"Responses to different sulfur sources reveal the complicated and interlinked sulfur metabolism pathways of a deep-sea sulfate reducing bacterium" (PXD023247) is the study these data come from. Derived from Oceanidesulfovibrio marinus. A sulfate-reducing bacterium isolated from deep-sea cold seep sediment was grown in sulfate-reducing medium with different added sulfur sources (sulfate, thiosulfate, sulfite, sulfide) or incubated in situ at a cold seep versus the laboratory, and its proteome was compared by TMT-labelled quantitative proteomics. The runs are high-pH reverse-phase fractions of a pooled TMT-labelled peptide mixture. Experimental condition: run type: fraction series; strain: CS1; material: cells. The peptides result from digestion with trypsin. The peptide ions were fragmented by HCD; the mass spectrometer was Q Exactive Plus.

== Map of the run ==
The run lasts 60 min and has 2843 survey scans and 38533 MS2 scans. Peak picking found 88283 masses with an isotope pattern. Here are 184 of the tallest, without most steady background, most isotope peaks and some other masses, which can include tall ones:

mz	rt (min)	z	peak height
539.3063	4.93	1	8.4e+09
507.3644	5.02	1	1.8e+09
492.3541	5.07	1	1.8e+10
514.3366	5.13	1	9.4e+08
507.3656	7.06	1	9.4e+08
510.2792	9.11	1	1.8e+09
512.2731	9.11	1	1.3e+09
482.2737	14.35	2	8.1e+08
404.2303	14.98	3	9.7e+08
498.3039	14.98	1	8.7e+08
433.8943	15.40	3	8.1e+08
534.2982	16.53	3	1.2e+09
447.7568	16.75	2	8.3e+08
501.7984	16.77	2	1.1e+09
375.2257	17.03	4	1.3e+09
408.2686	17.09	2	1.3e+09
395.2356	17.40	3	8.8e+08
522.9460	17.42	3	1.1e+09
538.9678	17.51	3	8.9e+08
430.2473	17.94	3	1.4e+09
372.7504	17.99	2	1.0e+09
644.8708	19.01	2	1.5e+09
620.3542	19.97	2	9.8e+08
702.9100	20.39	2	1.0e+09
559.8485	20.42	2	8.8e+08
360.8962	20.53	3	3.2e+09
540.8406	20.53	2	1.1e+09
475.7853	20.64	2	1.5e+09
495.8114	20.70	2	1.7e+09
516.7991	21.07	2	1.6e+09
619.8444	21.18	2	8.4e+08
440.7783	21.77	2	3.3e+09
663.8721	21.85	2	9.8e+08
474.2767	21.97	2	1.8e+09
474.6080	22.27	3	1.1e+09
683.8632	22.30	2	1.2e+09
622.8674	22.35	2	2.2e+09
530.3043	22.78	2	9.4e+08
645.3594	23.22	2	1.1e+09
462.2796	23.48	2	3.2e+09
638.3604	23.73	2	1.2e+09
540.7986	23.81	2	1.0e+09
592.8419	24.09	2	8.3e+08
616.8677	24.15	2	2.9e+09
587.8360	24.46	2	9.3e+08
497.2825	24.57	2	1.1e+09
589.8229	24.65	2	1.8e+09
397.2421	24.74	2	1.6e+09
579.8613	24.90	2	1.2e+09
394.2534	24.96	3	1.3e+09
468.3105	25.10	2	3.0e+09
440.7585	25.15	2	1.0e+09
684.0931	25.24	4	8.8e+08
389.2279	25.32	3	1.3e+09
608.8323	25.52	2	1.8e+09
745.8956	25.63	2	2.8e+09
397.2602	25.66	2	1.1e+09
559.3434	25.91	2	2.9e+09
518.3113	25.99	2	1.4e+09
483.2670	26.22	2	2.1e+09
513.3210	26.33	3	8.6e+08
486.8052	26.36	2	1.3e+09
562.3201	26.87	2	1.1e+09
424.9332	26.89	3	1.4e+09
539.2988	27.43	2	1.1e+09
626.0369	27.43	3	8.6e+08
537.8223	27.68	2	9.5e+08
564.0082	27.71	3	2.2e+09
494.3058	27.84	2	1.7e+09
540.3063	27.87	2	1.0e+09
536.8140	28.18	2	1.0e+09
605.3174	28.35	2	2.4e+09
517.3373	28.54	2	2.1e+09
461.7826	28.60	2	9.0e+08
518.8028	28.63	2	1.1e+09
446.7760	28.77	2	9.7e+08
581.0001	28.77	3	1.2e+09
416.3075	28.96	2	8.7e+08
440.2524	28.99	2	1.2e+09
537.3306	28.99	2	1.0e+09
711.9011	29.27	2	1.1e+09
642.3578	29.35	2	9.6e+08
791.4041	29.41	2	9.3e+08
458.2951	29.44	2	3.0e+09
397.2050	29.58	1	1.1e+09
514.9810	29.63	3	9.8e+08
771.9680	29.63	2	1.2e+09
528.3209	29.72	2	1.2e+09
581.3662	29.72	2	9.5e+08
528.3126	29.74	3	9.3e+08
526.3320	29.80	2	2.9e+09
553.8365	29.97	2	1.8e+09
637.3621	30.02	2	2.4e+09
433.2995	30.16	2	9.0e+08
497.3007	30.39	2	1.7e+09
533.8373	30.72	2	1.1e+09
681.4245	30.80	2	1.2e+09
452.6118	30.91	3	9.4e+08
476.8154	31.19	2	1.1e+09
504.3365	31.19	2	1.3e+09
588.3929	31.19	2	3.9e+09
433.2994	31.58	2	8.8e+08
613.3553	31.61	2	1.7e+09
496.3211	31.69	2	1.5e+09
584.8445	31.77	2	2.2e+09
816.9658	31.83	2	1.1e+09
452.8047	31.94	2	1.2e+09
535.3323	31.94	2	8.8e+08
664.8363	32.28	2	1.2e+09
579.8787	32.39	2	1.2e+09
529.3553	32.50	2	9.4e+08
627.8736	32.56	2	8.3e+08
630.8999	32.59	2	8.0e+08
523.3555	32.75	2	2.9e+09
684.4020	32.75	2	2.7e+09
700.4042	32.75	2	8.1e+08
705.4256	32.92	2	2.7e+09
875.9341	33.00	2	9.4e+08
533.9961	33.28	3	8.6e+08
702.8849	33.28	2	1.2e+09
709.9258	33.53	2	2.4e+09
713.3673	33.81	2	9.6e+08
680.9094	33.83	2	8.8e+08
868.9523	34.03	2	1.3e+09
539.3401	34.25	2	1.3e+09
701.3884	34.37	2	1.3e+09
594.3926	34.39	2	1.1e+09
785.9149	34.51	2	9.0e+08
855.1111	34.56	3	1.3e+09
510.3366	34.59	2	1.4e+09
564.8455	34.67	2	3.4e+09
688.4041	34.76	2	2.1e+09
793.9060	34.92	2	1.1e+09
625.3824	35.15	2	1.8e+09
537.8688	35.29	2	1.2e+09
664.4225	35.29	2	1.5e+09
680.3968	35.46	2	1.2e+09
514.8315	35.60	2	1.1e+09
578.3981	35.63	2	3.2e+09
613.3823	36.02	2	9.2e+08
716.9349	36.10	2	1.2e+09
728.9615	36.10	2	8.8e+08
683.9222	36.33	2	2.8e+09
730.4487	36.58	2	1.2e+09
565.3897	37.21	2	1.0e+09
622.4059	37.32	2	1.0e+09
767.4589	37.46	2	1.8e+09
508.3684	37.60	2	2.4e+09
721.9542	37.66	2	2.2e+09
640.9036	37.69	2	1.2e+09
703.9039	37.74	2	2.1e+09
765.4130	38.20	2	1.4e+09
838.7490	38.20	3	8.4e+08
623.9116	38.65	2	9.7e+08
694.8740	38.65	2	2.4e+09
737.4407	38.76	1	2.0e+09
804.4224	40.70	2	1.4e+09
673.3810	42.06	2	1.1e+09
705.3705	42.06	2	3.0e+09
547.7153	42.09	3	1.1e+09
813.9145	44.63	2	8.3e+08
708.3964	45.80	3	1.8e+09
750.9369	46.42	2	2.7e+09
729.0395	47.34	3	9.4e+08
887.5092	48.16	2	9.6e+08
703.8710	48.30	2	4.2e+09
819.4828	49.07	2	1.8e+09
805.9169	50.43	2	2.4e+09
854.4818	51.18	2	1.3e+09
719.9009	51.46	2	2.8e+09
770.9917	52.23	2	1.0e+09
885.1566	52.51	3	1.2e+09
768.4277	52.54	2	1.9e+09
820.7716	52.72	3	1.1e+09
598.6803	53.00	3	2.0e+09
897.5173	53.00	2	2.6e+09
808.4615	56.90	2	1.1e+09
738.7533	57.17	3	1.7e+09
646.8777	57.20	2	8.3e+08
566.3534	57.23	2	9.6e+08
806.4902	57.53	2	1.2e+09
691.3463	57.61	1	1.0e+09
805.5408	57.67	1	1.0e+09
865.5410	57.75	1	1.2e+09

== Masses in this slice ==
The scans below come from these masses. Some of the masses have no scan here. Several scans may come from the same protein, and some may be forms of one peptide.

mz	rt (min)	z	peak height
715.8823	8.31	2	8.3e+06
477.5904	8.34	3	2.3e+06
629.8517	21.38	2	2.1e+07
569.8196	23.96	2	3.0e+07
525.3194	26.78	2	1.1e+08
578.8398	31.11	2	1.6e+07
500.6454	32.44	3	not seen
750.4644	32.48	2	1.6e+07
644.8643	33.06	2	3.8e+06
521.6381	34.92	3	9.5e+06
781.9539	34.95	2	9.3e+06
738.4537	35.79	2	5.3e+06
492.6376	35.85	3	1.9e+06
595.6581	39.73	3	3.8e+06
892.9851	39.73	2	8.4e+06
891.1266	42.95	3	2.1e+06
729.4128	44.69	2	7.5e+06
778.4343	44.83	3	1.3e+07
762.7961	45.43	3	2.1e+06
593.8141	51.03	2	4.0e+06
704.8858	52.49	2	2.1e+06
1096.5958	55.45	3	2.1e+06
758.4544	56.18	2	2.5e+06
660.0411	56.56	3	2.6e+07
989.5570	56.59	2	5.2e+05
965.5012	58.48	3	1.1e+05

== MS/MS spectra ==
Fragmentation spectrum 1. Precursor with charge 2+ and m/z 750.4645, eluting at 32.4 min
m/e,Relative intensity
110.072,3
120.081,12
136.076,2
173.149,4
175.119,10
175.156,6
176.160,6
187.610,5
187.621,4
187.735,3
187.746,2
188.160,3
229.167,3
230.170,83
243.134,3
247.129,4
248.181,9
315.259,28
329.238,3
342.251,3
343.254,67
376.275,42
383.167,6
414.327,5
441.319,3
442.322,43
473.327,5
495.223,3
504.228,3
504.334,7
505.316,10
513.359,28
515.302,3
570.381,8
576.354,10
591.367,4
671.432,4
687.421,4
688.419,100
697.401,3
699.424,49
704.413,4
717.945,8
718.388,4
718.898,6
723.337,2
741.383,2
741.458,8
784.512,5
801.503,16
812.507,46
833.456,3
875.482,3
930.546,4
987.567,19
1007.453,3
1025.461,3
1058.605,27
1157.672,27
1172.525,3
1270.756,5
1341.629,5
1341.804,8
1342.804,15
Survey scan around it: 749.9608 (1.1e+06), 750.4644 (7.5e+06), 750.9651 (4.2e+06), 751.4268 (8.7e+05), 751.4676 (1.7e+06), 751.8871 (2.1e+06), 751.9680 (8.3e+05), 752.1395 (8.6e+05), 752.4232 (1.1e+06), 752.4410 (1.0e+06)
Proposed sequence: [TMT6plex]-IVAGEIPSQK[TMT6plex]
Match confidence: 0.99
From: HIT family protein (DQK91_03775, A0A6P1ZLZ5)
Ion assignments: [(688.42, "y(4)+"), (230.17, "whole tag"), (343.25, "b(1)+"), (699.42, "b(5)+"), (812.51, "b(6)+"), (442.32, "b(2)+"), (376.28, "y(1)+"), (513.36, "b(3)+"), (315.26, "a(1)+"), (1157.67, "y(9)+"), (1058.61, "y(8)+"), (987.57, "y(7)+"), (801.50, "y(5)+"), (741.46, "prec-H2O++"), (570.38, "b(4)+"), (504.33, "y(2)+"), (784.51, "a(6)+"), (414.33, "a(2)+"), (930.55, "y(6)+"), (671.43, "a(5)+"), (591.37, "y(3)+"), (243.13, "EI internal")]

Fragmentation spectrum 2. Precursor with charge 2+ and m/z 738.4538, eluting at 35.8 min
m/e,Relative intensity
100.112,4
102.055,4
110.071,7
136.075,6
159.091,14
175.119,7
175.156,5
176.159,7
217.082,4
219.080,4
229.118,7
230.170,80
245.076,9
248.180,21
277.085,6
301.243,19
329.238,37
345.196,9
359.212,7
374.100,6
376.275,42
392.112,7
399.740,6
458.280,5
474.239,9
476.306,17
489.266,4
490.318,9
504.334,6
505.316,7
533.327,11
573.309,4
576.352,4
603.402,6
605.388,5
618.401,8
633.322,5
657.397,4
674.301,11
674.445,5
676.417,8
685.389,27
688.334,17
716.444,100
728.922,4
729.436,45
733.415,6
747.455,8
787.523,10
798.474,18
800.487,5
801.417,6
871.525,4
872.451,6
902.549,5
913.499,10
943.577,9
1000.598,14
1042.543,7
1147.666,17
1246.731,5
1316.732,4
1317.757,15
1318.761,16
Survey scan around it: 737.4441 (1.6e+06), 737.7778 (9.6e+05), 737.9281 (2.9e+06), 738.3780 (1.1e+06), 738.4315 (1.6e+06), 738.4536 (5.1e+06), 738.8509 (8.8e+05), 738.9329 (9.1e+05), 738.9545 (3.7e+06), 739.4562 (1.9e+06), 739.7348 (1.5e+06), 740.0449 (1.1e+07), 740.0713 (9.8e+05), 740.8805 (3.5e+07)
Proposed sequence: [TMT6plex]-VFGPVAATQK[TMT6plex]
Match confidence: 0.99
From: Bacteriohemerythrin (E8L03_16190, A0ABX6NL59)
Ion assignments: [(230.17, "whole tag"), (376.28, "y(1)+"), (329.24, "b(1)+"), (301.24, "a(1)+"), (476.31, "b(2)+"), (1147.67, "y(9)+"), (1000.60, "y(8)+"), (533.33, "b(3)+"), (943.58, "y(7)+"), (676.42, "y(4)+"), (747.46, "y(5)+"), (504.33, "y(2)+"), (800.49, "b(6)+"), (871.53, "b(7)+")]

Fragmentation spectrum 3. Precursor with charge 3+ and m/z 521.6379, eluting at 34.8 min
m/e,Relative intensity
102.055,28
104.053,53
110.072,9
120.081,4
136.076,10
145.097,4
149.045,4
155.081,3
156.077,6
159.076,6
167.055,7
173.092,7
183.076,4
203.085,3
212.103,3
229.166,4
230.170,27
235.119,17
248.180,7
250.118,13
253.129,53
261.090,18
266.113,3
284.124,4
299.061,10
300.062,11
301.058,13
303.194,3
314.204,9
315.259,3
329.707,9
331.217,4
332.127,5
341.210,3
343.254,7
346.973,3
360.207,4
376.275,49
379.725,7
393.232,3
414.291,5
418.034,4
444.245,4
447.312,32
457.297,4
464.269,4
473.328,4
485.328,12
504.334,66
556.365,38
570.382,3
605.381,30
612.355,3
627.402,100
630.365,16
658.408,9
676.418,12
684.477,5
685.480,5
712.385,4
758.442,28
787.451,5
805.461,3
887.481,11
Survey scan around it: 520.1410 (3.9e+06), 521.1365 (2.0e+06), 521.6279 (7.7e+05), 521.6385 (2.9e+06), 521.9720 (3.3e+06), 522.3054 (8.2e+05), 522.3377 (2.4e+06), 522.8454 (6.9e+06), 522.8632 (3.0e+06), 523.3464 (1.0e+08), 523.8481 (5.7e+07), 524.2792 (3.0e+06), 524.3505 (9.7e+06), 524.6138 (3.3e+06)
Proposed sequence: [TMT6plex]-IAAAAMEATGAK[TMT6plex]
Match confidence: 0.99
From: HIT family protein (DQK91_03775, A0A6P1ZLZ5)
Ion assignments: [(627.40, "b(5)+"), (504.33, "y(3)+"), (104.05, "immonium M"), (376.28, "y(1)+"), (556.37, "b(4)+"), (447.31, "y(2)+"), (605.38, "y(4)+"), (758.44, "b(6)+"), (102.06, "immonium E"), (230.17, "whole tag"), (261.09, "ME internal"), (485.33, "b(3)+"), (676.42, "y(5)+"), (887.48, "b(7)+"), (658.41, "y(5)-H2O+"), (329.71, "y(5)-H2O++"), (173.09, "AT internal"), (343.25, "b(1)+"), (159.08, "TG internal"), (414.29, "b(2)+"), (787.45, "y(6)-H2O+"), (332.13, "AME internal"), (145.10, "AT-CO internal"), (303.19, "y(4)++"), (155.08, "AT-H2O internal"), (805.46, "y(6)+"), (315.26, "a(1)+"), (203.09, "AM internal")]

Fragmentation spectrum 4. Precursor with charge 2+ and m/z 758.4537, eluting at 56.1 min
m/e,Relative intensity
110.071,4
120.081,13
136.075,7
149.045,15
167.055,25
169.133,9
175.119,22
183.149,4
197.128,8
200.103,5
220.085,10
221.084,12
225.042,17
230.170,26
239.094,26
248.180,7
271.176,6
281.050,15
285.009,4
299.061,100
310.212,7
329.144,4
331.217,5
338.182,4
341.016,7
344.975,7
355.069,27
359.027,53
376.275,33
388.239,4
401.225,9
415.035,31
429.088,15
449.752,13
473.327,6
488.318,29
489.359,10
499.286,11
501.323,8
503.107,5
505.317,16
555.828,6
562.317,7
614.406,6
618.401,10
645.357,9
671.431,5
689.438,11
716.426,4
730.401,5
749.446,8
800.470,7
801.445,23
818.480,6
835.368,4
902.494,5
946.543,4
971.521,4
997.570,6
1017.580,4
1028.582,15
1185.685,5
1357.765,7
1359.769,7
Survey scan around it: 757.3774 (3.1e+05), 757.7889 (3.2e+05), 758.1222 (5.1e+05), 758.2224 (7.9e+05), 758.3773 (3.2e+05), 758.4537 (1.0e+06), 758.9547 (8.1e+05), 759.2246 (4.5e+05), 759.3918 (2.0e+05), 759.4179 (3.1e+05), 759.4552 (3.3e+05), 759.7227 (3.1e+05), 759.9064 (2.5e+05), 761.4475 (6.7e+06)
Proposed sequence: [TMT6plex]-TGLIGELDSIIR
Match confidence: 0.99
From: Bacteriohemerythrin (E8L03_16190, A0ABX6NL59)
Ion assignments: [(488.32, "y(4)+"), (230.17, "whole tag"), (175.12, "y(1)+"), (1028.58, "b(8)+"), (499.29, "y(9)-H2O++"), (501.32, "b(3)+"), (749.45, "prec-H2O++"), (800.47, "b(6)+"), (555.83, "y(10)-H2O++"), (997.57, "y(9)-H2O+"), (473.33, "a(3)+"), (271.18, "y(2)-NH3+"), (614.41, "b(4)+"), (902.49, "y(8)+"), (331.22, "b(1)+"), (1185.69, "y(11)+"), (671.43, "b(5)+"), (716.43, "y(6)+"), (388.24, "b(2)+")]

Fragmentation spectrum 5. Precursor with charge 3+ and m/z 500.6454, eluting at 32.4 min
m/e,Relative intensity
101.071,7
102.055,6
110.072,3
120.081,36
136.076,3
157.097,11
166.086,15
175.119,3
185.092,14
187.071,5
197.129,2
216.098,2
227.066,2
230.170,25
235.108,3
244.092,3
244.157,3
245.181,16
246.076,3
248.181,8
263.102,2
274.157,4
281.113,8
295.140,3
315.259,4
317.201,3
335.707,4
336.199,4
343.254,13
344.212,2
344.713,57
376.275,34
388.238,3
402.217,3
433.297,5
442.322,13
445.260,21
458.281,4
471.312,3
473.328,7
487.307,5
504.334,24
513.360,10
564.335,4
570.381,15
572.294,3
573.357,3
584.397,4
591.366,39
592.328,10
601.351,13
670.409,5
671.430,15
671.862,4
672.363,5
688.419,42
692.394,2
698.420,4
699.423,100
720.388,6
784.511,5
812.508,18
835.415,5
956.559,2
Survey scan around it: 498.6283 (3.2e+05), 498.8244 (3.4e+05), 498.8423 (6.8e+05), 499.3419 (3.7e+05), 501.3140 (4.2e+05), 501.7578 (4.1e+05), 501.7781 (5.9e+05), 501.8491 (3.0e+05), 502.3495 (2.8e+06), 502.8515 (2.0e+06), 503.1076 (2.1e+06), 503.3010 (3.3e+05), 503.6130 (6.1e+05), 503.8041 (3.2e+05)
Same neutral mass as scan 1, at another charge and at about the same time. Shared peaks include scan 1's b(3)+, b(4)+, b(5)+, b(6)+, y(1)+, y(2)+, y(3)+ and y(4)+.
Proposed sequence: [TMT6plex]-IVAGEIPSQK[TMT6plex]
Match confidence: 0.99
From: HIT family protein (DQK91_03775, A0A6P1ZLZ5)
Ion assignments: [(699.42, "b(5)+"), (344.71, "y(4)++"), (688.42, "y(4)+"), (591.37, "y(3)+"), (376.28, "y(1)+"), (230.17, "whole tag"), (504.33, "y(2)+"), (812.51, "b(6)+"), (671.43, "a(5)+"), (570.38, "b(4)+"), (185.09, "PS internal"), (343.25, "b(1)+"), (442.32, "b(2)+"), (157.10, "PS-CO internal"), (513.36, "b(3)+"), (101.07, "immonium Q"), (102.06, "immonium E"), (670.41, "y(4)-H2O+"), (187.07, "GE internal"), (784.51, "a(6)+"), (487.31, "y(2)-NH3+"), (335.71, "y(4)-H2O++"), (336.20, "y(4)-NH3++"), (315.26, "a(1)+"), (573.36, "y(3)-H2O+"), (244.16, "y(2)-NH3++"), (216.10, "SQ internal")]

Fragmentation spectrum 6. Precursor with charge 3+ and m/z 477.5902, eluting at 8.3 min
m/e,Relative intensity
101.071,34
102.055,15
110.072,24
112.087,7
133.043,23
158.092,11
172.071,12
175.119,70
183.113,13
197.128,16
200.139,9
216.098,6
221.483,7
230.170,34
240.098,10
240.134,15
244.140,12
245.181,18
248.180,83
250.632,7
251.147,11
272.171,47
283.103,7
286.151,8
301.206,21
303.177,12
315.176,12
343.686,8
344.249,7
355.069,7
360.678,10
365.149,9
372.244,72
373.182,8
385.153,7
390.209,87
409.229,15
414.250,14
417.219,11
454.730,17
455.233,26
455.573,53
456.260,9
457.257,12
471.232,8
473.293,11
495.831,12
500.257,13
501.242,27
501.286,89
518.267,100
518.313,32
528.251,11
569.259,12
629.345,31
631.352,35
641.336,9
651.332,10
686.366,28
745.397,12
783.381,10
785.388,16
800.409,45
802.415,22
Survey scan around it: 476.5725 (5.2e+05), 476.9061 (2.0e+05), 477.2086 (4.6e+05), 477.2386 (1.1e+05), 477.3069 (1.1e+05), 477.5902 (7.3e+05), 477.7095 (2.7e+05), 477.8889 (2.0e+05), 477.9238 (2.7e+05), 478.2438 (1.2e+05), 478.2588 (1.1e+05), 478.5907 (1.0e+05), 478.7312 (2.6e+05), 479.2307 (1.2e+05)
Proposed sequence: [TMT6plex]-AAEQGNIQSQR
Match confidence: 0.99
From: Sel1 repeat family protein (E8L03_15830, A0ABX6NI93)
Ion assignments: [(518.27, "y(4)+"), (501.29, "b(3)+"), (390.21, "y(3)+"), (372.24, "b(2)+"), (175.12, "y(1)+"), (800.41, "b(6)+"), (631.35, "y(5)+"), (230.17, "whole tag"), (101.07, "immonium Q"), (629.35, "b(4)+"), (686.37, "b(5)+"), (501.24, "y(4)-NH3+"), (802.42, "y(7)+"), (301.21, "b(1)+"), (785.39, "y(7)-NH3+"), (102.06, "immonium E"), (500.26, "y(4)-H2O+"), (172.07, "GN internal"), (745.40, "y(6)+"), (303.18, "y(2)+"), (158.09, "y(1)-NH3+"), (473.29, "a(3)+"), (783.38, "b(6)-NH3+"), (373.18, "y(3)-NH3+"), (286.15, "y(2)-NH3+"), (112.09, "immonium R-NH3"), (250.63, "y(4)-H2O++"), (344.25, "a(2)+"), (216.10, "QS internal")]

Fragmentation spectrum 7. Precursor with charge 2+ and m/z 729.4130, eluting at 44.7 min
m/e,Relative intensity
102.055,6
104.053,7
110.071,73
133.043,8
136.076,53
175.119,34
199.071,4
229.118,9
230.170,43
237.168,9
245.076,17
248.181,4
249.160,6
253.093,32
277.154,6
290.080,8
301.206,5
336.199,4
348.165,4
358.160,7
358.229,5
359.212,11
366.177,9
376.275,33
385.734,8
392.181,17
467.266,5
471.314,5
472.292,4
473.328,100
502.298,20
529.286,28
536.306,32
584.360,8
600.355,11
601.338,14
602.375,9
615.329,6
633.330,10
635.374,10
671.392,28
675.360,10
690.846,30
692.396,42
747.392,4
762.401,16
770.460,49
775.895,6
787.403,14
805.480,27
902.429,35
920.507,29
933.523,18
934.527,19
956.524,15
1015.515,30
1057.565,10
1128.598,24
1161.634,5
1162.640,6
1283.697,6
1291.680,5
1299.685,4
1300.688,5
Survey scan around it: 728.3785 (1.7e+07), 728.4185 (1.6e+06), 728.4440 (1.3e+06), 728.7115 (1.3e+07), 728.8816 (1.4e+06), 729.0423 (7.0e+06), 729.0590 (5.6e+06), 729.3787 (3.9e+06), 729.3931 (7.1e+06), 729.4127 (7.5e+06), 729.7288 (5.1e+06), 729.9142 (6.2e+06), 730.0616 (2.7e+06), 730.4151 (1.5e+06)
Proposed sequence: [TMT6plex]-ANEAIIDVLDR
Match confidence: 0.90
From: Bacteriohemerythrin (E8L03_16190, A0ABX6NL59)
Ion assignments: [(230.17, "whole tag"), (175.12, "y(1)+"), (502.30, "y(4)+"), (956.52, "b(7)+"), (615.33, "b(4)+"), (102.06, "immonium E"), (1283.70, "b(10)+"), (301.21, "b(1)+")]
Likely interfering peptide: [TMT6plex]-QIEAVYLDEMC[Carbamidomethyl]EPK[TMT6plex], 3+, precursor 728.38. Ions: y(1)+ 376.28, b(2)+ 471.31, y(2)+ 473.33, b(3)+ 600.36, y(3)+ 602.38, b(4)+ 671.39, y(4)+ 762.40, b(5)+ 770.46, b(6)+ 933.52, b(8)+ 1161.63

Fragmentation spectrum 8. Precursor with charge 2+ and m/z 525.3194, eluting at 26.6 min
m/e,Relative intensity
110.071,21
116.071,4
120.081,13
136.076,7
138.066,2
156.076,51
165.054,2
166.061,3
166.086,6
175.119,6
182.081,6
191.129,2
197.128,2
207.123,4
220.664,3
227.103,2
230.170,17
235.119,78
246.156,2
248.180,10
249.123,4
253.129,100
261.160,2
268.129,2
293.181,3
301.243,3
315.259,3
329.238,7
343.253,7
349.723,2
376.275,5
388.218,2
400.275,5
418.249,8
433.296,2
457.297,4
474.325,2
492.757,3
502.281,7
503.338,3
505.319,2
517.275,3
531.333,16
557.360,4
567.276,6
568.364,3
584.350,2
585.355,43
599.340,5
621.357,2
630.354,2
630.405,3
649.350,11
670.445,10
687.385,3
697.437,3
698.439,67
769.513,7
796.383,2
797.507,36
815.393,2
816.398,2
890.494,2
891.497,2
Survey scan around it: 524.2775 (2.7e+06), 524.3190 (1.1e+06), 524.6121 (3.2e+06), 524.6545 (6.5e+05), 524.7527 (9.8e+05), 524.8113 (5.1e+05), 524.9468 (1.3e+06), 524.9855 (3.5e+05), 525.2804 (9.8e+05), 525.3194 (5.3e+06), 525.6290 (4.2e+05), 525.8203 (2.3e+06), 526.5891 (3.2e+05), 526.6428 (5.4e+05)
Proposed sequence: [TMT6plex]-VAGQLVPH
Match confidence: 0.99
From: HIT family protein (DQK91_03775, A0A6P1ZLZ5)
Ion assignments: [(253.13, "y(2)+"), (235.12, "y(2)-H2O+"), (698.44, "b(5)+"), (156.08, "y(1)+"), (585.36, "b(4)+"), (797.51, "b(6)+"), (110.07, "immonium H"), (230.17, "whole tag"), (670.45, "a(5)+"), (769.51, "a(6)+"), (329.24, "b(1)+"), (400.28, "b(2)+"), (557.36, "a(4)+"), (457.30, "b(3)+"), (301.24, "a(1)+"), (138.07, "y(1)-H2O+"), (197.13, "VP internal")]

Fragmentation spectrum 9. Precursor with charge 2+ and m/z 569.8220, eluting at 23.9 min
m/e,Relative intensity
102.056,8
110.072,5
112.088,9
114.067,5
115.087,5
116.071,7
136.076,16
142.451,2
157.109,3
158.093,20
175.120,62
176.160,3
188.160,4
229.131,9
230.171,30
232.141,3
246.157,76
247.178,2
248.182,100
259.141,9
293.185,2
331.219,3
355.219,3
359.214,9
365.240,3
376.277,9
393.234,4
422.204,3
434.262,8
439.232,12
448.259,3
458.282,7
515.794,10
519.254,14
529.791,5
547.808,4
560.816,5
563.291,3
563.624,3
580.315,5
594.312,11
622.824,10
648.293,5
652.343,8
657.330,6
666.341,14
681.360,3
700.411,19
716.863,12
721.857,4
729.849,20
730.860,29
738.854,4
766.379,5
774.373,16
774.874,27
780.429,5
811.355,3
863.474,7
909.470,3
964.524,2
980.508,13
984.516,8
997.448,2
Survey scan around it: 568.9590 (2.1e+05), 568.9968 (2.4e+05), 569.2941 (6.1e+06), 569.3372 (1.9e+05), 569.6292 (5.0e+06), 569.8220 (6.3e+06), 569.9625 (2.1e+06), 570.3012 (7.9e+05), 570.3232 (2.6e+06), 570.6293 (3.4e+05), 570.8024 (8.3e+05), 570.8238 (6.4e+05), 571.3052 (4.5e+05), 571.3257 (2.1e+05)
Proposed sequence: [TMT6plex]-EVLEYTR
Match confidence: 0.99
From: ATP-binding protein (E8L03_10125, A0ABX6NF95)
Ion assignments: [(175.12, "y(1)+"), (230.17, "whole tag"), (158.09, "y(1)-NH3+"), (700.41, "b(4)+"), (136.08, "immonium Y"), (439.23, "y(3)+"), (359.21, "b(1)+"), (259.14, "y(2)-NH3+"), (112.09, "immonium R-NH3"), (102.06, "immonium E"), (458.28, "b(2)+"), (863.47, "b(5)+"), (780.43, "y(6)+"), (560.82, "prec-H2O++"), (422.20, "y(3)-NH3+"), (331.22, "a(1)+"), (681.36, "y(5)+"), (157.11, "y(1)-H2O+"), (964.52, "b(6)+")]

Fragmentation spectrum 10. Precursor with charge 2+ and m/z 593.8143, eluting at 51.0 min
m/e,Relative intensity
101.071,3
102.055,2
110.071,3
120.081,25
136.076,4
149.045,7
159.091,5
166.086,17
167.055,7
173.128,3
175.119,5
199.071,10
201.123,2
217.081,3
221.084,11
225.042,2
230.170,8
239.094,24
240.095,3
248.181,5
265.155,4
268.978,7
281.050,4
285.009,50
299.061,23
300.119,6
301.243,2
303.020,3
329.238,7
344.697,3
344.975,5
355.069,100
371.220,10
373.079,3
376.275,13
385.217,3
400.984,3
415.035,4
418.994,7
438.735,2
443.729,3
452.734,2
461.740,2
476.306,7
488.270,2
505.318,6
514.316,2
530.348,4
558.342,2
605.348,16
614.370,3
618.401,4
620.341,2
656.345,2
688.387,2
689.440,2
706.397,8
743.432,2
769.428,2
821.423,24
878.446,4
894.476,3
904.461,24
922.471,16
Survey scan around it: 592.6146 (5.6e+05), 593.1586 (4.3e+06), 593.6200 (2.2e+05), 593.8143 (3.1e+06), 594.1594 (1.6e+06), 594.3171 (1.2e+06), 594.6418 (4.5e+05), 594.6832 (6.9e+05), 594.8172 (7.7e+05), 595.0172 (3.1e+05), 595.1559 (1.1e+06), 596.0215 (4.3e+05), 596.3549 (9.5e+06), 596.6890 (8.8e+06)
Proposed sequence: [TMT6plex]-VFETDTVF
Match confidence: 0.99
From: HIT family protein (DQK91_03775, A0A6P1ZLZ5)
Ion assignments: [(120.08, "immonium F"), (821.42, "b(5)+"), (904.46, "b(6)-H2O+"), (166.09, "y(1)+"), (922.47, "b(6)+"), (605.35, "b(3)+"), (706.40, "b(4)+"), (230.17, "whole tag"), (329.24, "b(1)+"), (476.31, "b(2)+"), (265.16, "y(2)+"), (894.48, "a(6)+"), (102.06, "immonium E"), (301.24, "a(1)+"), (688.39, "b(4)-H2O+")]

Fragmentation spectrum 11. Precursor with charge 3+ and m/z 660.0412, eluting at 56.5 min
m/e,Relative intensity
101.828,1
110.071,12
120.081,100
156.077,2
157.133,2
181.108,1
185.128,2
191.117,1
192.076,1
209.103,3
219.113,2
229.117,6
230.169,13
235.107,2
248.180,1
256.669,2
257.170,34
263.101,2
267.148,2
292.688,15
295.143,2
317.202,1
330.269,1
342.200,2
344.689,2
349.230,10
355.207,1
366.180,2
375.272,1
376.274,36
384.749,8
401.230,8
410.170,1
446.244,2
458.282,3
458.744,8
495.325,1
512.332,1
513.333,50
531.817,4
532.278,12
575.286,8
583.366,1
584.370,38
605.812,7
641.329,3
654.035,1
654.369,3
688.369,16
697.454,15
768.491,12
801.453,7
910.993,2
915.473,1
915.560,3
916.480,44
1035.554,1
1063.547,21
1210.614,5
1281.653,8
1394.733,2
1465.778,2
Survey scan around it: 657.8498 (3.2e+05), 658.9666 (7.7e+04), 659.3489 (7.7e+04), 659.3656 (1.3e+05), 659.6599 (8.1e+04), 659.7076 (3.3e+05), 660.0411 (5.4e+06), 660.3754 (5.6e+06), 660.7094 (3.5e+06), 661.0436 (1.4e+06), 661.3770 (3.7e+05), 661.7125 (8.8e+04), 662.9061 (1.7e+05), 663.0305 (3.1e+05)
Proposed sequence: [TMT6plex]-SEELLDFFALAHK[TMT6plex]
Match confidence: 0.99
From: ABC transporter ATP-binding protein (E8L03_05190, A0ABX6NCN6)
Ion assignments: [(120.08, "immonium F"), (513.33, "y(2)+"), (916.48, "b(6)+"), (584.37, "y(3)+"), (376.27, "y(1)+"), (257.17, "y(2)++"), (1063.55, "b(7)+"), (688.37, "b(4)+"), (292.69, "y(3)++"), (697.45, "y(4)+"), (230.17, "whole tag"), (768.49, "y(5)+"), (110.07, "immonium H"), (349.23, "y(4)++"), (1281.65, "b(9)+"), (384.75, "y(5)++"), (575.29, "b(3)+"), (801.45, "b(5)+"), (229.12, "LD internal"), (1210.61, "b(8)+"), (531.82, "y(7)++"), (458.28, "y(6)++"), (915.56, "y(6)+"), (209.10, "AH internal"), (654.37, "prec-H2O+++ 13C"), (235.11, "DF-CO internal"), (185.13, "AL internal"), (295.14, "FF internal"), (219.11, "FA internal"), (446.24, "b(2)+"), (267.15, "FF-CO internal"), (366.18, "FFA internal"), (1465.78, "b(11)+"), (157.13, "AL-CO internal"), (342.20, "LLD internal"), (1394.73, "b(10)+"), (263.10, "DF internal"), (654.04, "prec-H2O+++"), (495.33, "y(2)-H2O+"), (1035.55, "a(7)+"), (410.17, "DFF internal"), (181.11, "AH-CO internal"), (317.20, "b(1)+"), (191.12, "FA-CO internal")]

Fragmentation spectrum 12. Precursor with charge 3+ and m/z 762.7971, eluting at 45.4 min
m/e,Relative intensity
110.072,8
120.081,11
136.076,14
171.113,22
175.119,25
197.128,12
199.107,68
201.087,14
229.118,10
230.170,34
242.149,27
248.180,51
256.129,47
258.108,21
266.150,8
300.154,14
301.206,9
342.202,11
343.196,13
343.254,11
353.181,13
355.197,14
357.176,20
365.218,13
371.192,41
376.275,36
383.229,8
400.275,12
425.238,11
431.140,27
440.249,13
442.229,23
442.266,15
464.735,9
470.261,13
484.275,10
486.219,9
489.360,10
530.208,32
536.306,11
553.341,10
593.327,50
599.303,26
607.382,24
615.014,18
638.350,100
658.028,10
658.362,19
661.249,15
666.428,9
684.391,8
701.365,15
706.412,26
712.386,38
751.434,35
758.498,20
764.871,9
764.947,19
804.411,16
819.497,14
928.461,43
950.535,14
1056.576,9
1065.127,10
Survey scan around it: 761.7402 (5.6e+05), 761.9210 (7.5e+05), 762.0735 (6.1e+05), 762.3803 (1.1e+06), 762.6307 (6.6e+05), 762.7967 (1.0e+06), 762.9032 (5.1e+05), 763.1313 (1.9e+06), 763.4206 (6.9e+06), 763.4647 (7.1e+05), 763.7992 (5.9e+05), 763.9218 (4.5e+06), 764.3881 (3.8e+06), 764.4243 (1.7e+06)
Proposed sequence: not identified

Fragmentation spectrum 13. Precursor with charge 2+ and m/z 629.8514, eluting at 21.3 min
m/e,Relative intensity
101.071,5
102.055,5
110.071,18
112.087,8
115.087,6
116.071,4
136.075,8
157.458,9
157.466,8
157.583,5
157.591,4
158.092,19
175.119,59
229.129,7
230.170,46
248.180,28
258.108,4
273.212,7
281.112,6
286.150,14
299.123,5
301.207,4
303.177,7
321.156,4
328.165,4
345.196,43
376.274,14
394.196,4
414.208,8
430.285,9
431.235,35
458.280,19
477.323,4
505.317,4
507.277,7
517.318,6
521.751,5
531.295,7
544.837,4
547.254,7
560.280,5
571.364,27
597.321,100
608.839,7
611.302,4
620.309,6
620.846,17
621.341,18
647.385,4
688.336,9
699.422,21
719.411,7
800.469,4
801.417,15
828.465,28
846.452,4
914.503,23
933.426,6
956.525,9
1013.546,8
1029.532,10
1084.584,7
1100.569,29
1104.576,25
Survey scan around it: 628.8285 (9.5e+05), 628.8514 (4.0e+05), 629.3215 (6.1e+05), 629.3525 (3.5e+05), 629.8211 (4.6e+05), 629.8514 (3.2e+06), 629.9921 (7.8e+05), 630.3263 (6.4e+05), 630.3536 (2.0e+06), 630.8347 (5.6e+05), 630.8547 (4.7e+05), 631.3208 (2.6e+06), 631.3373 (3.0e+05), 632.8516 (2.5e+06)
Proposed sequence: [TMT6plex]-DILQEQGAR
Match confidence: 0.99
From: Phenylacetate--CoA ligase family protein (E8L03_13055, A0ABX6NGW4)
Ion assignments: [(175.12, "y(1)+"), (230.17, "whole tag"), (345.20, "b(1)+"), (431.24, "y(4)+"), (828.47, "b(5)+"), (571.36, "b(3)+"), (914.50, "y(8)+"), (699.42, "b(4)+"), (458.28, "b(2)+"), (158.09, "y(1)-NH3+"), (621.34, "prec-NH3++"), (620.85, "prec-H2O++"), (801.42, "y(7)+"), (286.15, "y(3)-NH3+"), (688.34, "y(6)+"), (956.53, "b(6)+"), (430.29, "a(2)+"), (1013.55, "b(7)+"), (112.09, "immonium R-NH3"), (414.21, "y(4)-NH3+"), (303.18, "y(3)+"), (229.13, "y(2)-NH3+"), (1084.58, "b(8)+"), (101.07, "immonium Q"), (560.28, "y(5)+"), (102.06, "immonium E"), (800.47, "a(5)+"), (258.11, "QE internal")]

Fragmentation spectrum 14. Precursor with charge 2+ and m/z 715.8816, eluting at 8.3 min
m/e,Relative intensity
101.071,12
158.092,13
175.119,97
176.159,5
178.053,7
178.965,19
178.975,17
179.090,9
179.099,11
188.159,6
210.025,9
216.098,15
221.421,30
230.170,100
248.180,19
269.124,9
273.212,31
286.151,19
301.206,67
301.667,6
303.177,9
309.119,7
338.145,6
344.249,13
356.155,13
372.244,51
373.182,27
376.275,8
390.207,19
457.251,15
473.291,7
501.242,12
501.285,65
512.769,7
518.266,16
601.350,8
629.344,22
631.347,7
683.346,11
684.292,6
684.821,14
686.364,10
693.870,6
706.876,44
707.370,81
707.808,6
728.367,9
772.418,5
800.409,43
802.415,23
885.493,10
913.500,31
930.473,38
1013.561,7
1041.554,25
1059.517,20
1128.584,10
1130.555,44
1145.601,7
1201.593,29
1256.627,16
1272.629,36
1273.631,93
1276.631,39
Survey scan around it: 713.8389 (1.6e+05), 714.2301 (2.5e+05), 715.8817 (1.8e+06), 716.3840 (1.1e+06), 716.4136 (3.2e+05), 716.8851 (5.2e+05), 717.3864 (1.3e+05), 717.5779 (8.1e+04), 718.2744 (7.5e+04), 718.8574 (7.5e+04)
Same neutral mass as scan 6, in a different charge state and at about the same time. The peaks in common include scan 6's b(5)+, b(6)+, y(1)+, y(2)+, y(3)+, y(4)+, y(5)+ and y(7)+.
Proposed sequence: [TMT6plex]-AAEQGNIQSQR
Match confidence: 0.99
From: Sel1 repeat family protein (E8L03_15830, A0ABX6NI93)
Ion assignments: [(230.17, "whole tag"), (175.12, "y(1)+"), (707.37, "prec-NH3++"), (301.21, "b(1)+"), (501.29, "b(3)+"), (372.24, "b(2)+"), (1130.56, "y(10)+"), (706.88, "prec-H2O++"), (800.41, "b(6)+"), (930.47, "y(8)+"), (273.21, "a(1)+"), (913.50, "b(7)+"), (373.18, "y(3)-NH3+"), (1041.55, "b(8)+"), (802.42, "y(7)+"), (629.34, "b(4)+"), (1059.52, "y(9)+"), (390.21, "y(3)+"), (286.15, "y(2)-NH3+"), (518.27, "y(4)+"), (216.10, "QS internal"), (344.25, "a(2)+"), (158.09, "y(1)-NH3+"), (501.24, "y(4)-NH3+"), (101.07, "immonium Q"), (686.36, "b(5)+"), (1128.58, "b(9)+"), (885.49, "a(7)+"), (303.18, "y(2)+"), (728.37, "y(6)-NH3+"), (601.35, "a(4)+"), (1013.56, "a(8)+"), (473.29, "a(3)+"), (631.35, "y(5)+"), (772.42, "a(6)+")]

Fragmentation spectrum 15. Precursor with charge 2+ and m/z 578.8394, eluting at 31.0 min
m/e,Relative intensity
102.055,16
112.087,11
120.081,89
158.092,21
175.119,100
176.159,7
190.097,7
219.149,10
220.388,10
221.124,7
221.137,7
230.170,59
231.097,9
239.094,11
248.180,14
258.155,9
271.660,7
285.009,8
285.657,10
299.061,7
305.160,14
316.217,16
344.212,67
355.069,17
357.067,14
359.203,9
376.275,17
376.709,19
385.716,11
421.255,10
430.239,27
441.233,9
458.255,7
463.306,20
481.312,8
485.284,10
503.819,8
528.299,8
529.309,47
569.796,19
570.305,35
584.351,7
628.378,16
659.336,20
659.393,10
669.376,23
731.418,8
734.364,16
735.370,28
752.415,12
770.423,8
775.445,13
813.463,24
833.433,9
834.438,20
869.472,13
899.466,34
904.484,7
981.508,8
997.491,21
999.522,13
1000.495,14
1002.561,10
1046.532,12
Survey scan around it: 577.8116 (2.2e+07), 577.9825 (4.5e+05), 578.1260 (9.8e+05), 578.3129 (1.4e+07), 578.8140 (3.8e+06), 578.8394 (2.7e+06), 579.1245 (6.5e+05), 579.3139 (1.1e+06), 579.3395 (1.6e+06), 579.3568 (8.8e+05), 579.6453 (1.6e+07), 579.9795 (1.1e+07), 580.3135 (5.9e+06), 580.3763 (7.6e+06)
Proposed sequence: [TMT6plex]-NPSMPLIR
Match confidence: 0.98
From: Phenylacetate--CoA ligase family protein (E8L03_13055, A0ABX6NGW4)
Ion assignments: [(175.12, "y(1)+"), (344.21, "b(1)+"), (230.17, "whole tag"), (813.46, "y(7)+"), (158.09, "y(1)-NH3+"), (659.34, "b(4)+"), (316.22, "a(1)+"), (869.47, "b(6)+"), (112.09, "immonium R-NH3"), (528.30, "b(3)+"), (481.31, "y(4)-NH3+")]

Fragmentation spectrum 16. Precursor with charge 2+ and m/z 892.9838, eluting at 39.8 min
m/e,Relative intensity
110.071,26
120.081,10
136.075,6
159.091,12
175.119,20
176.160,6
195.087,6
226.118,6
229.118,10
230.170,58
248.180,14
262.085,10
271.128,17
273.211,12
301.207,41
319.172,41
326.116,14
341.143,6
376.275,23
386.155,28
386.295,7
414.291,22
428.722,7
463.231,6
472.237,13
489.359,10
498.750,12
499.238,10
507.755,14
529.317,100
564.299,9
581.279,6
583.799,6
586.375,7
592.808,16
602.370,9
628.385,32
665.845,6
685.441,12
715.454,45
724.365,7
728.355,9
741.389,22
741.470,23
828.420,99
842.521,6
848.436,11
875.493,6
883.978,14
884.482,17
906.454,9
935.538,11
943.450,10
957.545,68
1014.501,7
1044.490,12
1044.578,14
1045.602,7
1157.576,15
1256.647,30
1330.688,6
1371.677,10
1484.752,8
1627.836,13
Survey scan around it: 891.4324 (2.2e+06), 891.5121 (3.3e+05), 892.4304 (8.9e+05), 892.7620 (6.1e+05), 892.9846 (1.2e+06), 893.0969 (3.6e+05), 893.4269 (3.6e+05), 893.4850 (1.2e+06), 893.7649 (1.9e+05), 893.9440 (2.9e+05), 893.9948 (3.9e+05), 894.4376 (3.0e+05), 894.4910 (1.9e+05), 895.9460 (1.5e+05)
Proposed sequence: [TMT6plex]-ALDVLTDSPPVEGSR
Match confidence: 0.99
From: HDOD domain-containing protein (E8L03_04065, A0ABX6NC28)
Ion assignments: [(529.32, "b(3)+"), (828.42, "y(8)+"), (957.55, "b(7)+"), (230.17, "whole tag"), (301.21, "b(1)+"), (319.17, "y(3)+"), (628.39, "b(4)+"), (1256.65, "y(12)+"), (741.47, "b(5)+"), (414.29, "b(2)+"), (741.39, "y(7)+"), (175.12, "y(1)+"), (884.48, "prec-H2O++ 13C"), (1157.58, "y(11)+"), (1044.58, "b(8)+"), (883.98, "prec-H2O++"), (273.21, "a(1)+"), (1044.49, "y(10)+"), (943.45, "y(9)+"), (1371.68, "y(13)+"), (229.12, "LD internal"), (1484.75, "y(14)+"), (386.30, "a(2)+"), (724.37, "y(7)-NH3+"), (842.52, "b(6)+")]

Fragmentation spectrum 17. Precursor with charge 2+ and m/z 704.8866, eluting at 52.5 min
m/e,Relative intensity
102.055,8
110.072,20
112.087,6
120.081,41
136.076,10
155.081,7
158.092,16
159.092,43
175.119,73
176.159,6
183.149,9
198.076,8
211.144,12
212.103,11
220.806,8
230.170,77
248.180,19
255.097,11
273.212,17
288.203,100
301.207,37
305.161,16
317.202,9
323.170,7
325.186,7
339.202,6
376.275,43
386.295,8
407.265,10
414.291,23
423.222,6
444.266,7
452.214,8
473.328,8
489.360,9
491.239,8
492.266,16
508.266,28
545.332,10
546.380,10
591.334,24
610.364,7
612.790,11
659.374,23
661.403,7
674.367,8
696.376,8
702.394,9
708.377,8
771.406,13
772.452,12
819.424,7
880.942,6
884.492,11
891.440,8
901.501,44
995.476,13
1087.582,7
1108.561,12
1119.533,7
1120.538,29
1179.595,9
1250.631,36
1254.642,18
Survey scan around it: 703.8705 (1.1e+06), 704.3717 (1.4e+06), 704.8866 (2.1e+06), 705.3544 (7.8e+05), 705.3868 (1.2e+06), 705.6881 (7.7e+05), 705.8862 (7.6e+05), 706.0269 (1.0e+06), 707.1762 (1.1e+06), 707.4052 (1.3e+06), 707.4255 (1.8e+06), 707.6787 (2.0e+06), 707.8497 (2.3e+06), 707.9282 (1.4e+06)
Proposed sequence: [TMT6plex]-AIMNIEWFR
Match confidence: 0.99
From: ATP-binding protein (E8L03_10125, A0ABX6NF95)
Ion assignments: [(230.17, "whole tag"), (175.12, "y(1)+"), (901.50, "b(6)+"), (159.09, "immonium W"), (120.08, "immonium F"), (301.21, "b(1)+"), (508.27, "y(3)+"), (414.29, "b(2)+"), (659.37, "b(4)+"), (273.21, "a(1)+"), (158.09, "y(1)-NH3+"), (305.16, "y(2)-NH3+"), (995.48, "y(7)+"), (1108.56, "y(8)+"), (772.45, "b(5)+"), (545.33, "b(3)+"), (491.24, "y(3)-NH3+"), (696.38, "prec-NH3++"), (386.30, "a(2)+"), (102.06, "immonium E"), (1087.58, "b(7)+"), (112.09, "immonium R-NH3")]

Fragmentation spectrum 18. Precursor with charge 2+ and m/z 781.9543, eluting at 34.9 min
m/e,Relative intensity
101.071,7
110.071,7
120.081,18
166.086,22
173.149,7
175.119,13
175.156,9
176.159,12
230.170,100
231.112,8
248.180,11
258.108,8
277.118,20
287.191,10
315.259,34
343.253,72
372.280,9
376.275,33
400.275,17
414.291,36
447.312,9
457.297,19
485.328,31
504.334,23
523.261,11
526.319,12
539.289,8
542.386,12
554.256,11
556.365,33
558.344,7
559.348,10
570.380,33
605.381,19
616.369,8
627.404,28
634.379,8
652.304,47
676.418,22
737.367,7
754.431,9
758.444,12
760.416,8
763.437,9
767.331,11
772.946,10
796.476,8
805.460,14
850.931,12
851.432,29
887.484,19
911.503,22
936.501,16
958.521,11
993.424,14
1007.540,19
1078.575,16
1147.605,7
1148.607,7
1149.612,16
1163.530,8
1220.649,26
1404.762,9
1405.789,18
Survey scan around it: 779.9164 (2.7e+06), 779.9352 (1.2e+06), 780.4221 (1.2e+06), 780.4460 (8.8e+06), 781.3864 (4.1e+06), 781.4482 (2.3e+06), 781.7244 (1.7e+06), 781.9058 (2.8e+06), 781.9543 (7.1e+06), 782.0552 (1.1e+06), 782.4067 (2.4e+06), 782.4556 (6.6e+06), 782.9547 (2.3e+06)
The same neutral mass as scan 3, at another charge and at about the same time. The peaks in common include scan 3's b(6)+, b(7)+, y(1)+, y(2)+, y(3)+, y(4)+, y(5)+ and y(6)+.
Proposed sequence: [TMT6plex]-IAAAAMEATGAK[TMT6plex]
Match confidence: 0.99
From: HIT family protein (DQK91_03775, A0A6P1ZLZ5)
Ion assignments: [(230.17, "whole tag"), (343.25, "b(1)+"), (414.29, "b(2)+"), (315.26, "a(1)+"), (556.37, "b(4)+"), (376.28, "y(1)+"), (485.33, "b(3)+"), (627.40, "b(5)+"), (1220.65, "y(11)+"), (504.33, "y(3)+"), (676.42, "y(5)+"), (605.38, "y(4)+"), (1007.54, "y(8)+"), (887.48, "b(7)+"), (1078.58, "y(9)+"), (936.50, "y(7)+"), (1149.61, "y(10)+"), (805.46, "y(6)+"), (758.44, "b(6)+"), (958.52, "b(8)+"), (772.95, "prec-H2O++"), (447.31, "y(2)+")]

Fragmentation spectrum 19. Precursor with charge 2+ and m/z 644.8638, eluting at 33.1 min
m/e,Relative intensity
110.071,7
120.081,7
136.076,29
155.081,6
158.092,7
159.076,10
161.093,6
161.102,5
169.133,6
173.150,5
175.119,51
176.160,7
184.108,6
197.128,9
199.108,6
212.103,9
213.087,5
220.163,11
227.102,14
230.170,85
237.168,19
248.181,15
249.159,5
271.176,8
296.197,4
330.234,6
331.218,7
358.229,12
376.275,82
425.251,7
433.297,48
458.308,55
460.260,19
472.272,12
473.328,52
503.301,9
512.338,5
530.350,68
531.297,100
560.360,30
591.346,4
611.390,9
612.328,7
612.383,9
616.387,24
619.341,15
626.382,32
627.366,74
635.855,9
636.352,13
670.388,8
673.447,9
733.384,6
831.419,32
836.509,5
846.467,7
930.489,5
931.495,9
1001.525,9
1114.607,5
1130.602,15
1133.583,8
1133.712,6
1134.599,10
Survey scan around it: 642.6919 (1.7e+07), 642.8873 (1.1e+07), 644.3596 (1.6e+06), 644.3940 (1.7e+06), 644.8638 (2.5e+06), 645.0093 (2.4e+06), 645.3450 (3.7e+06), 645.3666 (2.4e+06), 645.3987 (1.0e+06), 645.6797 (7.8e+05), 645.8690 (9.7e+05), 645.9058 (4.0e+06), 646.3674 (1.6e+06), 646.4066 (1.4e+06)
Proposed sequence: [TMT6plex]-QNFPDVALR
Match confidence: 0.99
From: Phenylacetate--CoA ligase family protein (E8L03_13055, A0ABX6NGW4)
Ion assignments: [(230.17, "whole tag"), (458.31, "y(4)+"), (175.12, "y(1)+"), (831.42, "b(5)+"), (619.34, "b(3)+"), (636.35, "prec-NH3++"), (472.27, "b(2)+"), (358.23, "b(1)+"), (635.86, "prec-H2O++"), (931.50, "y(8)+"), (1001.53, "b(7)+"), (271.18, "y(2)-NH3+"), (670.39, "y(6)+"), (120.08, "immonium F"), (158.09, "y(1)-NH3+"), (330.23, "a(1)+"), (930.49, "b(6)+"), (1114.61, "b(8)+"), (591.35, "a(3)+")]

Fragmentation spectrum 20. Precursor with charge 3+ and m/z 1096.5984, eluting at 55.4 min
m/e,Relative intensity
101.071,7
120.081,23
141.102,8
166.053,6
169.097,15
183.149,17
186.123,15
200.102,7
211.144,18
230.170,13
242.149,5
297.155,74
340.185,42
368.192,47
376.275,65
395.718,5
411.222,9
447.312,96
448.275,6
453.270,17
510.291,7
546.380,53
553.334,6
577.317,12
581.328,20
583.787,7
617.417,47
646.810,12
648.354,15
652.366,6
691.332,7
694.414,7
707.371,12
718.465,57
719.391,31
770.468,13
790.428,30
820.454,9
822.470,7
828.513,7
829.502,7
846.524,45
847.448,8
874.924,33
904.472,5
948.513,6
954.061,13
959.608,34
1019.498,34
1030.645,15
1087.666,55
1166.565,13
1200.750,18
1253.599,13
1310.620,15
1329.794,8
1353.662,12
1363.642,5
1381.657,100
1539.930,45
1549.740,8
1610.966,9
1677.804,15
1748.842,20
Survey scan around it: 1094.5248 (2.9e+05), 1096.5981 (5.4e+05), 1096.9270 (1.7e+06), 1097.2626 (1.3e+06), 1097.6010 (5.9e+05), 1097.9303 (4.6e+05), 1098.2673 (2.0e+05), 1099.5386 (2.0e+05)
Proposed sequence: [TMT6plex]-FAEAAAGGDFSGAPAQAPLELGALQTAVAK[TMT6plex]
Match confidence: 0.99
From: Bacteriohemerythrin (E8L03_16190, A0ABX6NL59)
Ion assignments: [(1381.66, "b(13)+"), (447.31, "y(2)+"), (297.16, "PAQ internal"), (376.28, "y(1)+"), (718.47, "y(5)+"), (1087.67, "y(9)+"), (546.38, "y(3)+"), (368.19, "APAQ internal"), (617.42, "y(4)+"), (846.52, "y(6)+"), (1539.93, "y(13)+"), (340.19, "PLE internal"), (1019.50, "b(9)+"), (959.61, "y(7)+"), (719.39, "b(5)+"), (790.43, "b(6)+"), (120.08, "immonium F"), (581.33, "PLELGA internal"), (1748.84, "b(17)+"), (1200.75, "y(10)+"), (211.14, "PL internal"), (453.27, "PLEL internal"), (183.15, "PL-CO internal"), (169.10, "AP internal"), (1310.62, "b(12)+"), (1030.65, "y(8)+"), (648.35, "b(4)+"), (1677.80, "b(16)+"), (954.06, "y(17)++"), (770.47, "y(13)++"), (1253.60, "b(11)+"), (230.17, "whole tag"), (1166.57, "b(10)+"), (577.32, "b(3)+"), (1353.66, "a(13)+"), (411.22, "APLE internal"), (1610.97, "y(14)+"), (1549.74, "b(15)+"), (141.10, "AP-CO internal"), (1329.79, "y(11)+"), (847.45, "b(7)+"), (828.51, "y(6)-H2O+"), (829.50, "y(6)-NH3+"), (101.07, "immonium Q"), (200.10, "AQ internal"), (510.29, "PLELG internal"), (448.28, "b(2)+"), (242.15, "LQ internal"), (904.47, "b(8)+"), (1363.64, "b(13)-H2O+")]

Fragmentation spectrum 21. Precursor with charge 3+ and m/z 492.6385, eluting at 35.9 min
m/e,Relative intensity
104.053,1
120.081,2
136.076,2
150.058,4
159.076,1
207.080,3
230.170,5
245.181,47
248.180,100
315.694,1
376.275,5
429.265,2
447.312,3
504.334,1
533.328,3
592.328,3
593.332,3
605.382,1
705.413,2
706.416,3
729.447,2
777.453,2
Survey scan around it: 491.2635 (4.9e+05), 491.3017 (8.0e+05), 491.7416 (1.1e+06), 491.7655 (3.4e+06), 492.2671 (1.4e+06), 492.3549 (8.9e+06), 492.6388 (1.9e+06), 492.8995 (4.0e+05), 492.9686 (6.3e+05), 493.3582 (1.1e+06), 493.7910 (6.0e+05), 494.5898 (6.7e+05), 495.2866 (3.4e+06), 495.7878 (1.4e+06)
The same neutral mass as scan 2, in a different charge state and at about the same time. Shared peaks include scan 2's b(3)+, y(1)+ and y(2)+.
Proposed sequence: [TMT6plex]-VFGPVAATQK[TMT6plex]
Match confidence: 0.90
From: Bacteriohemerythrin (E8L03_16190, A0ABX6NL59)
Ion assignments: [(230.17, "whole tag"), (376.28, "y(1)+"), (533.33, "b(3)+"), (120.08, "immonium F"), (729.45, "b(5)+"), (504.33, "y(2)+"), (605.38, "y(3)+")]

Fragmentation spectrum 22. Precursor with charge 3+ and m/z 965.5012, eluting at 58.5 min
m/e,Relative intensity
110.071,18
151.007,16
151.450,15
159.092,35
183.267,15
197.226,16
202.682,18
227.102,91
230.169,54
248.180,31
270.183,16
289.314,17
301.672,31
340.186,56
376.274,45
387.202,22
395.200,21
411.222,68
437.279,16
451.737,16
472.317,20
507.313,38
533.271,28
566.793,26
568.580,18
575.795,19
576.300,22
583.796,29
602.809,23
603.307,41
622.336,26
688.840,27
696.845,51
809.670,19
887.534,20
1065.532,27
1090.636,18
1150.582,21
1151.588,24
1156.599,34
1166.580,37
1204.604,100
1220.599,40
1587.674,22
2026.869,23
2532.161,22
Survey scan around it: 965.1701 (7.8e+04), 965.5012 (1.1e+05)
Proposed sequence: unknown

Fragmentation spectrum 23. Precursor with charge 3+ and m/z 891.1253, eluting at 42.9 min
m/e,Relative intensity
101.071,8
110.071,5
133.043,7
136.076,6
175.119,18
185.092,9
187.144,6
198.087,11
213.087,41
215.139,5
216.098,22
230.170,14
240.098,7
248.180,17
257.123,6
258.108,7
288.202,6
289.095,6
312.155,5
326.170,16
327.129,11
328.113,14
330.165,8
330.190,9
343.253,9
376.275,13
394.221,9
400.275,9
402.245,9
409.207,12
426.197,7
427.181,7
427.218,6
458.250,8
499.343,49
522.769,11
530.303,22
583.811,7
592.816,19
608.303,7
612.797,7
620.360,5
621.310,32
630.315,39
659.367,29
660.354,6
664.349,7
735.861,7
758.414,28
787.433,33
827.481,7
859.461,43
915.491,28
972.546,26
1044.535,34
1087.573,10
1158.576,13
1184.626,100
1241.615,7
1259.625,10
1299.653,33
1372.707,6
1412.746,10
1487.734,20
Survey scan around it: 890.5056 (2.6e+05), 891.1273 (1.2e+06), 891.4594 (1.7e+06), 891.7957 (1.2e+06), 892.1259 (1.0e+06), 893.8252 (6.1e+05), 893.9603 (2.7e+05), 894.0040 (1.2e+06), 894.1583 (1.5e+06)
Proposed sequence: [TMT6plex]-LGVC[Carbamidomethyl]QQENTLDPDLTVEQNLR
Match confidence: 0.99
From: ABC transporter ATP-binding protein (E8L03_05190, A0ABX6NCN6)
Ion assignments: [(1184.63, "y(10)+"), (499.34, "b(3)+"), (859.46, "y(7)+"), (213.09, "DP internal"), (1044.54, "b(7)+"), (1299.65, "y(11)+"), (787.43, "b(5)+"), (915.49, "b(6)+"), (758.41, "y(6)+"), (972.55, "y(8)+"), (530.30, "y(4)+"), (216.10, "NT internal"), (1487.73, "b(11)+"), (592.82, "y(10)++"), (175.12, "y(1)+"), (326.17, "LDP internal"), (328.11, "DPD internal"), (230.17, "whole tag"), (1158.58, "b(8)+"), (198.09, "NT-H2O internal"), (1412.75, "y(12)+"), (1259.63, "b(9)+"), (1087.57, "y(9)+"), (185.09, "DP-CO internal"), (343.25, "b(1)+"), (400.28, "b(2)+"), (402.25, "y(3)+"), (101.07, "immonium Q"), (330.17, "TLD internal"), (258.11, "QE internal"), (1241.62, "b(9)-H2O+"), (240.10, "QE-H2O internal"), (133.04, "immonium C(cam)"), (583.81, "y(10)-H2O++"), (187.14, "TL-CO internal"), (289.10, "C[Carbamidomethyl]Q internal"), (1372.71, "b(10)+"), (288.20, "y(2)+"), (427.22, "TLDP internal"), (257.12, "QQ internal"), (312.16, "TLD-H2O internal"), (215.14, "TL internal")]

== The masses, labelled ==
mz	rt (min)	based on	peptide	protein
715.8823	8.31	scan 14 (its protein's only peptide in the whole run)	[TMT6plex]-AAEQGNIQSQR	Sel1 repeat family protein (A0ABX6NI93) (rests on one peptide)
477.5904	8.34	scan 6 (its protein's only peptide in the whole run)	[TMT6plex]-AAEQGNIQSQR	Sel1 repeat family protein (A0ABX6NI93) (rests on one peptide)
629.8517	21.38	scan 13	[TMT6plex]-DILQEQGAR	Phenylacetate--CoA ligase family protein (A0ABX6NGW4)
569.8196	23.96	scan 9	[TMT6plex]-EVLEYTR	ATP-binding protein (A0ABX6NF95)
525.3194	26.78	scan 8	[TMT6plex]-VAGQLVPH	HIT family protein (A0A6P1ZLZ5)
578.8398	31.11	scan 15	[TMT6plex]-NPSMPLIR	Phenylacetate--CoA ligase family protein (A0ABX6NGW4)
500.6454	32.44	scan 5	[TMT6plex]-IVAGEIPSQK[TMT6plex]	HIT family protein (A0A6P1ZLZ5)
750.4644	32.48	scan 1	[TMT6plex]-IVAGEIPSQK[TMT6plex]	HIT family protein (A0A6P1ZLZ5)
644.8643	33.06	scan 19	[TMT6plex]-QNFPDVALR	Phenylacetate--CoA ligase family protein (A0ABX6NGW4)
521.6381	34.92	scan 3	[TMT6plex]-IAAAAMEATGAK[TMT6plex]	HIT family protein (A0A6P1ZLZ5)
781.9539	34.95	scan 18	[TMT6plex]-IAAAAMEATGAK[TMT6plex]	HIT family protein (A0A6P1ZLZ5)
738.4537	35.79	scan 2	[TMT6plex]-VFGPVAATQK[TMT6plex]	Bacteriohemerythrin (A0ABX6NL59)
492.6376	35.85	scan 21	[TMT6plex]-VFGPVAATQK[TMT6plex]	Bacteriohemerythrin (A0ABX6NL59)
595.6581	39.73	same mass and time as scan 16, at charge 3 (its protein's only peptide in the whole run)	[TMT6plex]-ALDVLTDSPPVEGSR	HDOD domain-containing protein (A0ABX6NC28) (rests on one peptide)
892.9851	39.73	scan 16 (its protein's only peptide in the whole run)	[TMT6plex]-ALDVLTDSPPVEGSR	HDOD domain-containing protein (A0ABX6NC28) (rests on one peptide)
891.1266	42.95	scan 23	[TMT6plex]-LGVC[Carbamidomethyl]QQENTLDPDLTVEQNLR	ABC transporter ATP-binding protein (A0ABX6NCN6)
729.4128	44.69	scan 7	[TMT6plex]-ANEAIIDVLDR	Bacteriohemerythrin (A0ABX6NL59)
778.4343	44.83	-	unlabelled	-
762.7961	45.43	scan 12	unlabelled	-
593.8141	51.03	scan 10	[TMT6plex]-VFETDTVF	HIT family protein (A0A6P1ZLZ5)
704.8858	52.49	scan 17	[TMT6plex]-AIMNIEWFR	ATP-binding protein (A0ABX6NF95)
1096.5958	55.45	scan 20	[TMT6plex]-FAEAAAGGDFSGAPAQAPLELGALQTAVAK[TMT6plex]	Bacteriohemerythrin (A0ABX6NL59)
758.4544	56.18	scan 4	[TMT6plex]-TGLIGELDSIIR	Bacteriohemerythrin (A0ABX6NL59)
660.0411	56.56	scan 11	[TMT6plex]-SEELLDFFALAHK[TMT6plex]	ABC transporter ATP-binding protein (A0ABX6NCN6)
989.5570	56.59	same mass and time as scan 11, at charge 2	[TMT6plex]-SEELLDFFALAHK[TMT6plex]	ABC transporter ATP-binding protein (A0ABX6NCN6)
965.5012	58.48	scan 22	unlabelled	-

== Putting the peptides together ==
- Scans 1, 3, 5, 8, 10 and 18: 4 peptides of HIT family protein (DQK91_03775, A0A6P1ZLZ5). These scans cover residues 12-29, 71-82 and 93-100 of its 141 residues.
- Scans 2, 4, 7, 20 and 21: 4 peptides of Bacteriohemerythrin (E8L03_16190, A0ABX6NL59). These scans cover residues 22-61, 375-386 and 443-453 of its 538 residues.
- Scans 9 and 17: 2 peptides of ATP-binding protein (E8L03_10125, A0ABX6NF95). These scans cover residues 211-219 and 403-409 of its 414 residues.
- Scans 11 and 23: 2 peptides of ABC transporter ATP-binding protein (E8L03_05190, A0ABX6NCN6). These scans cover residues 78-98 and 115-127 of its 301 residues.
- Scans 13, 15 and 19: 3 peptides of Phenylacetate--CoA ligase family protein (E8L03_13055, A0ABX6NGW4). These scans cover residues 84-92, 307-314 and 398-406 of its 440 residues.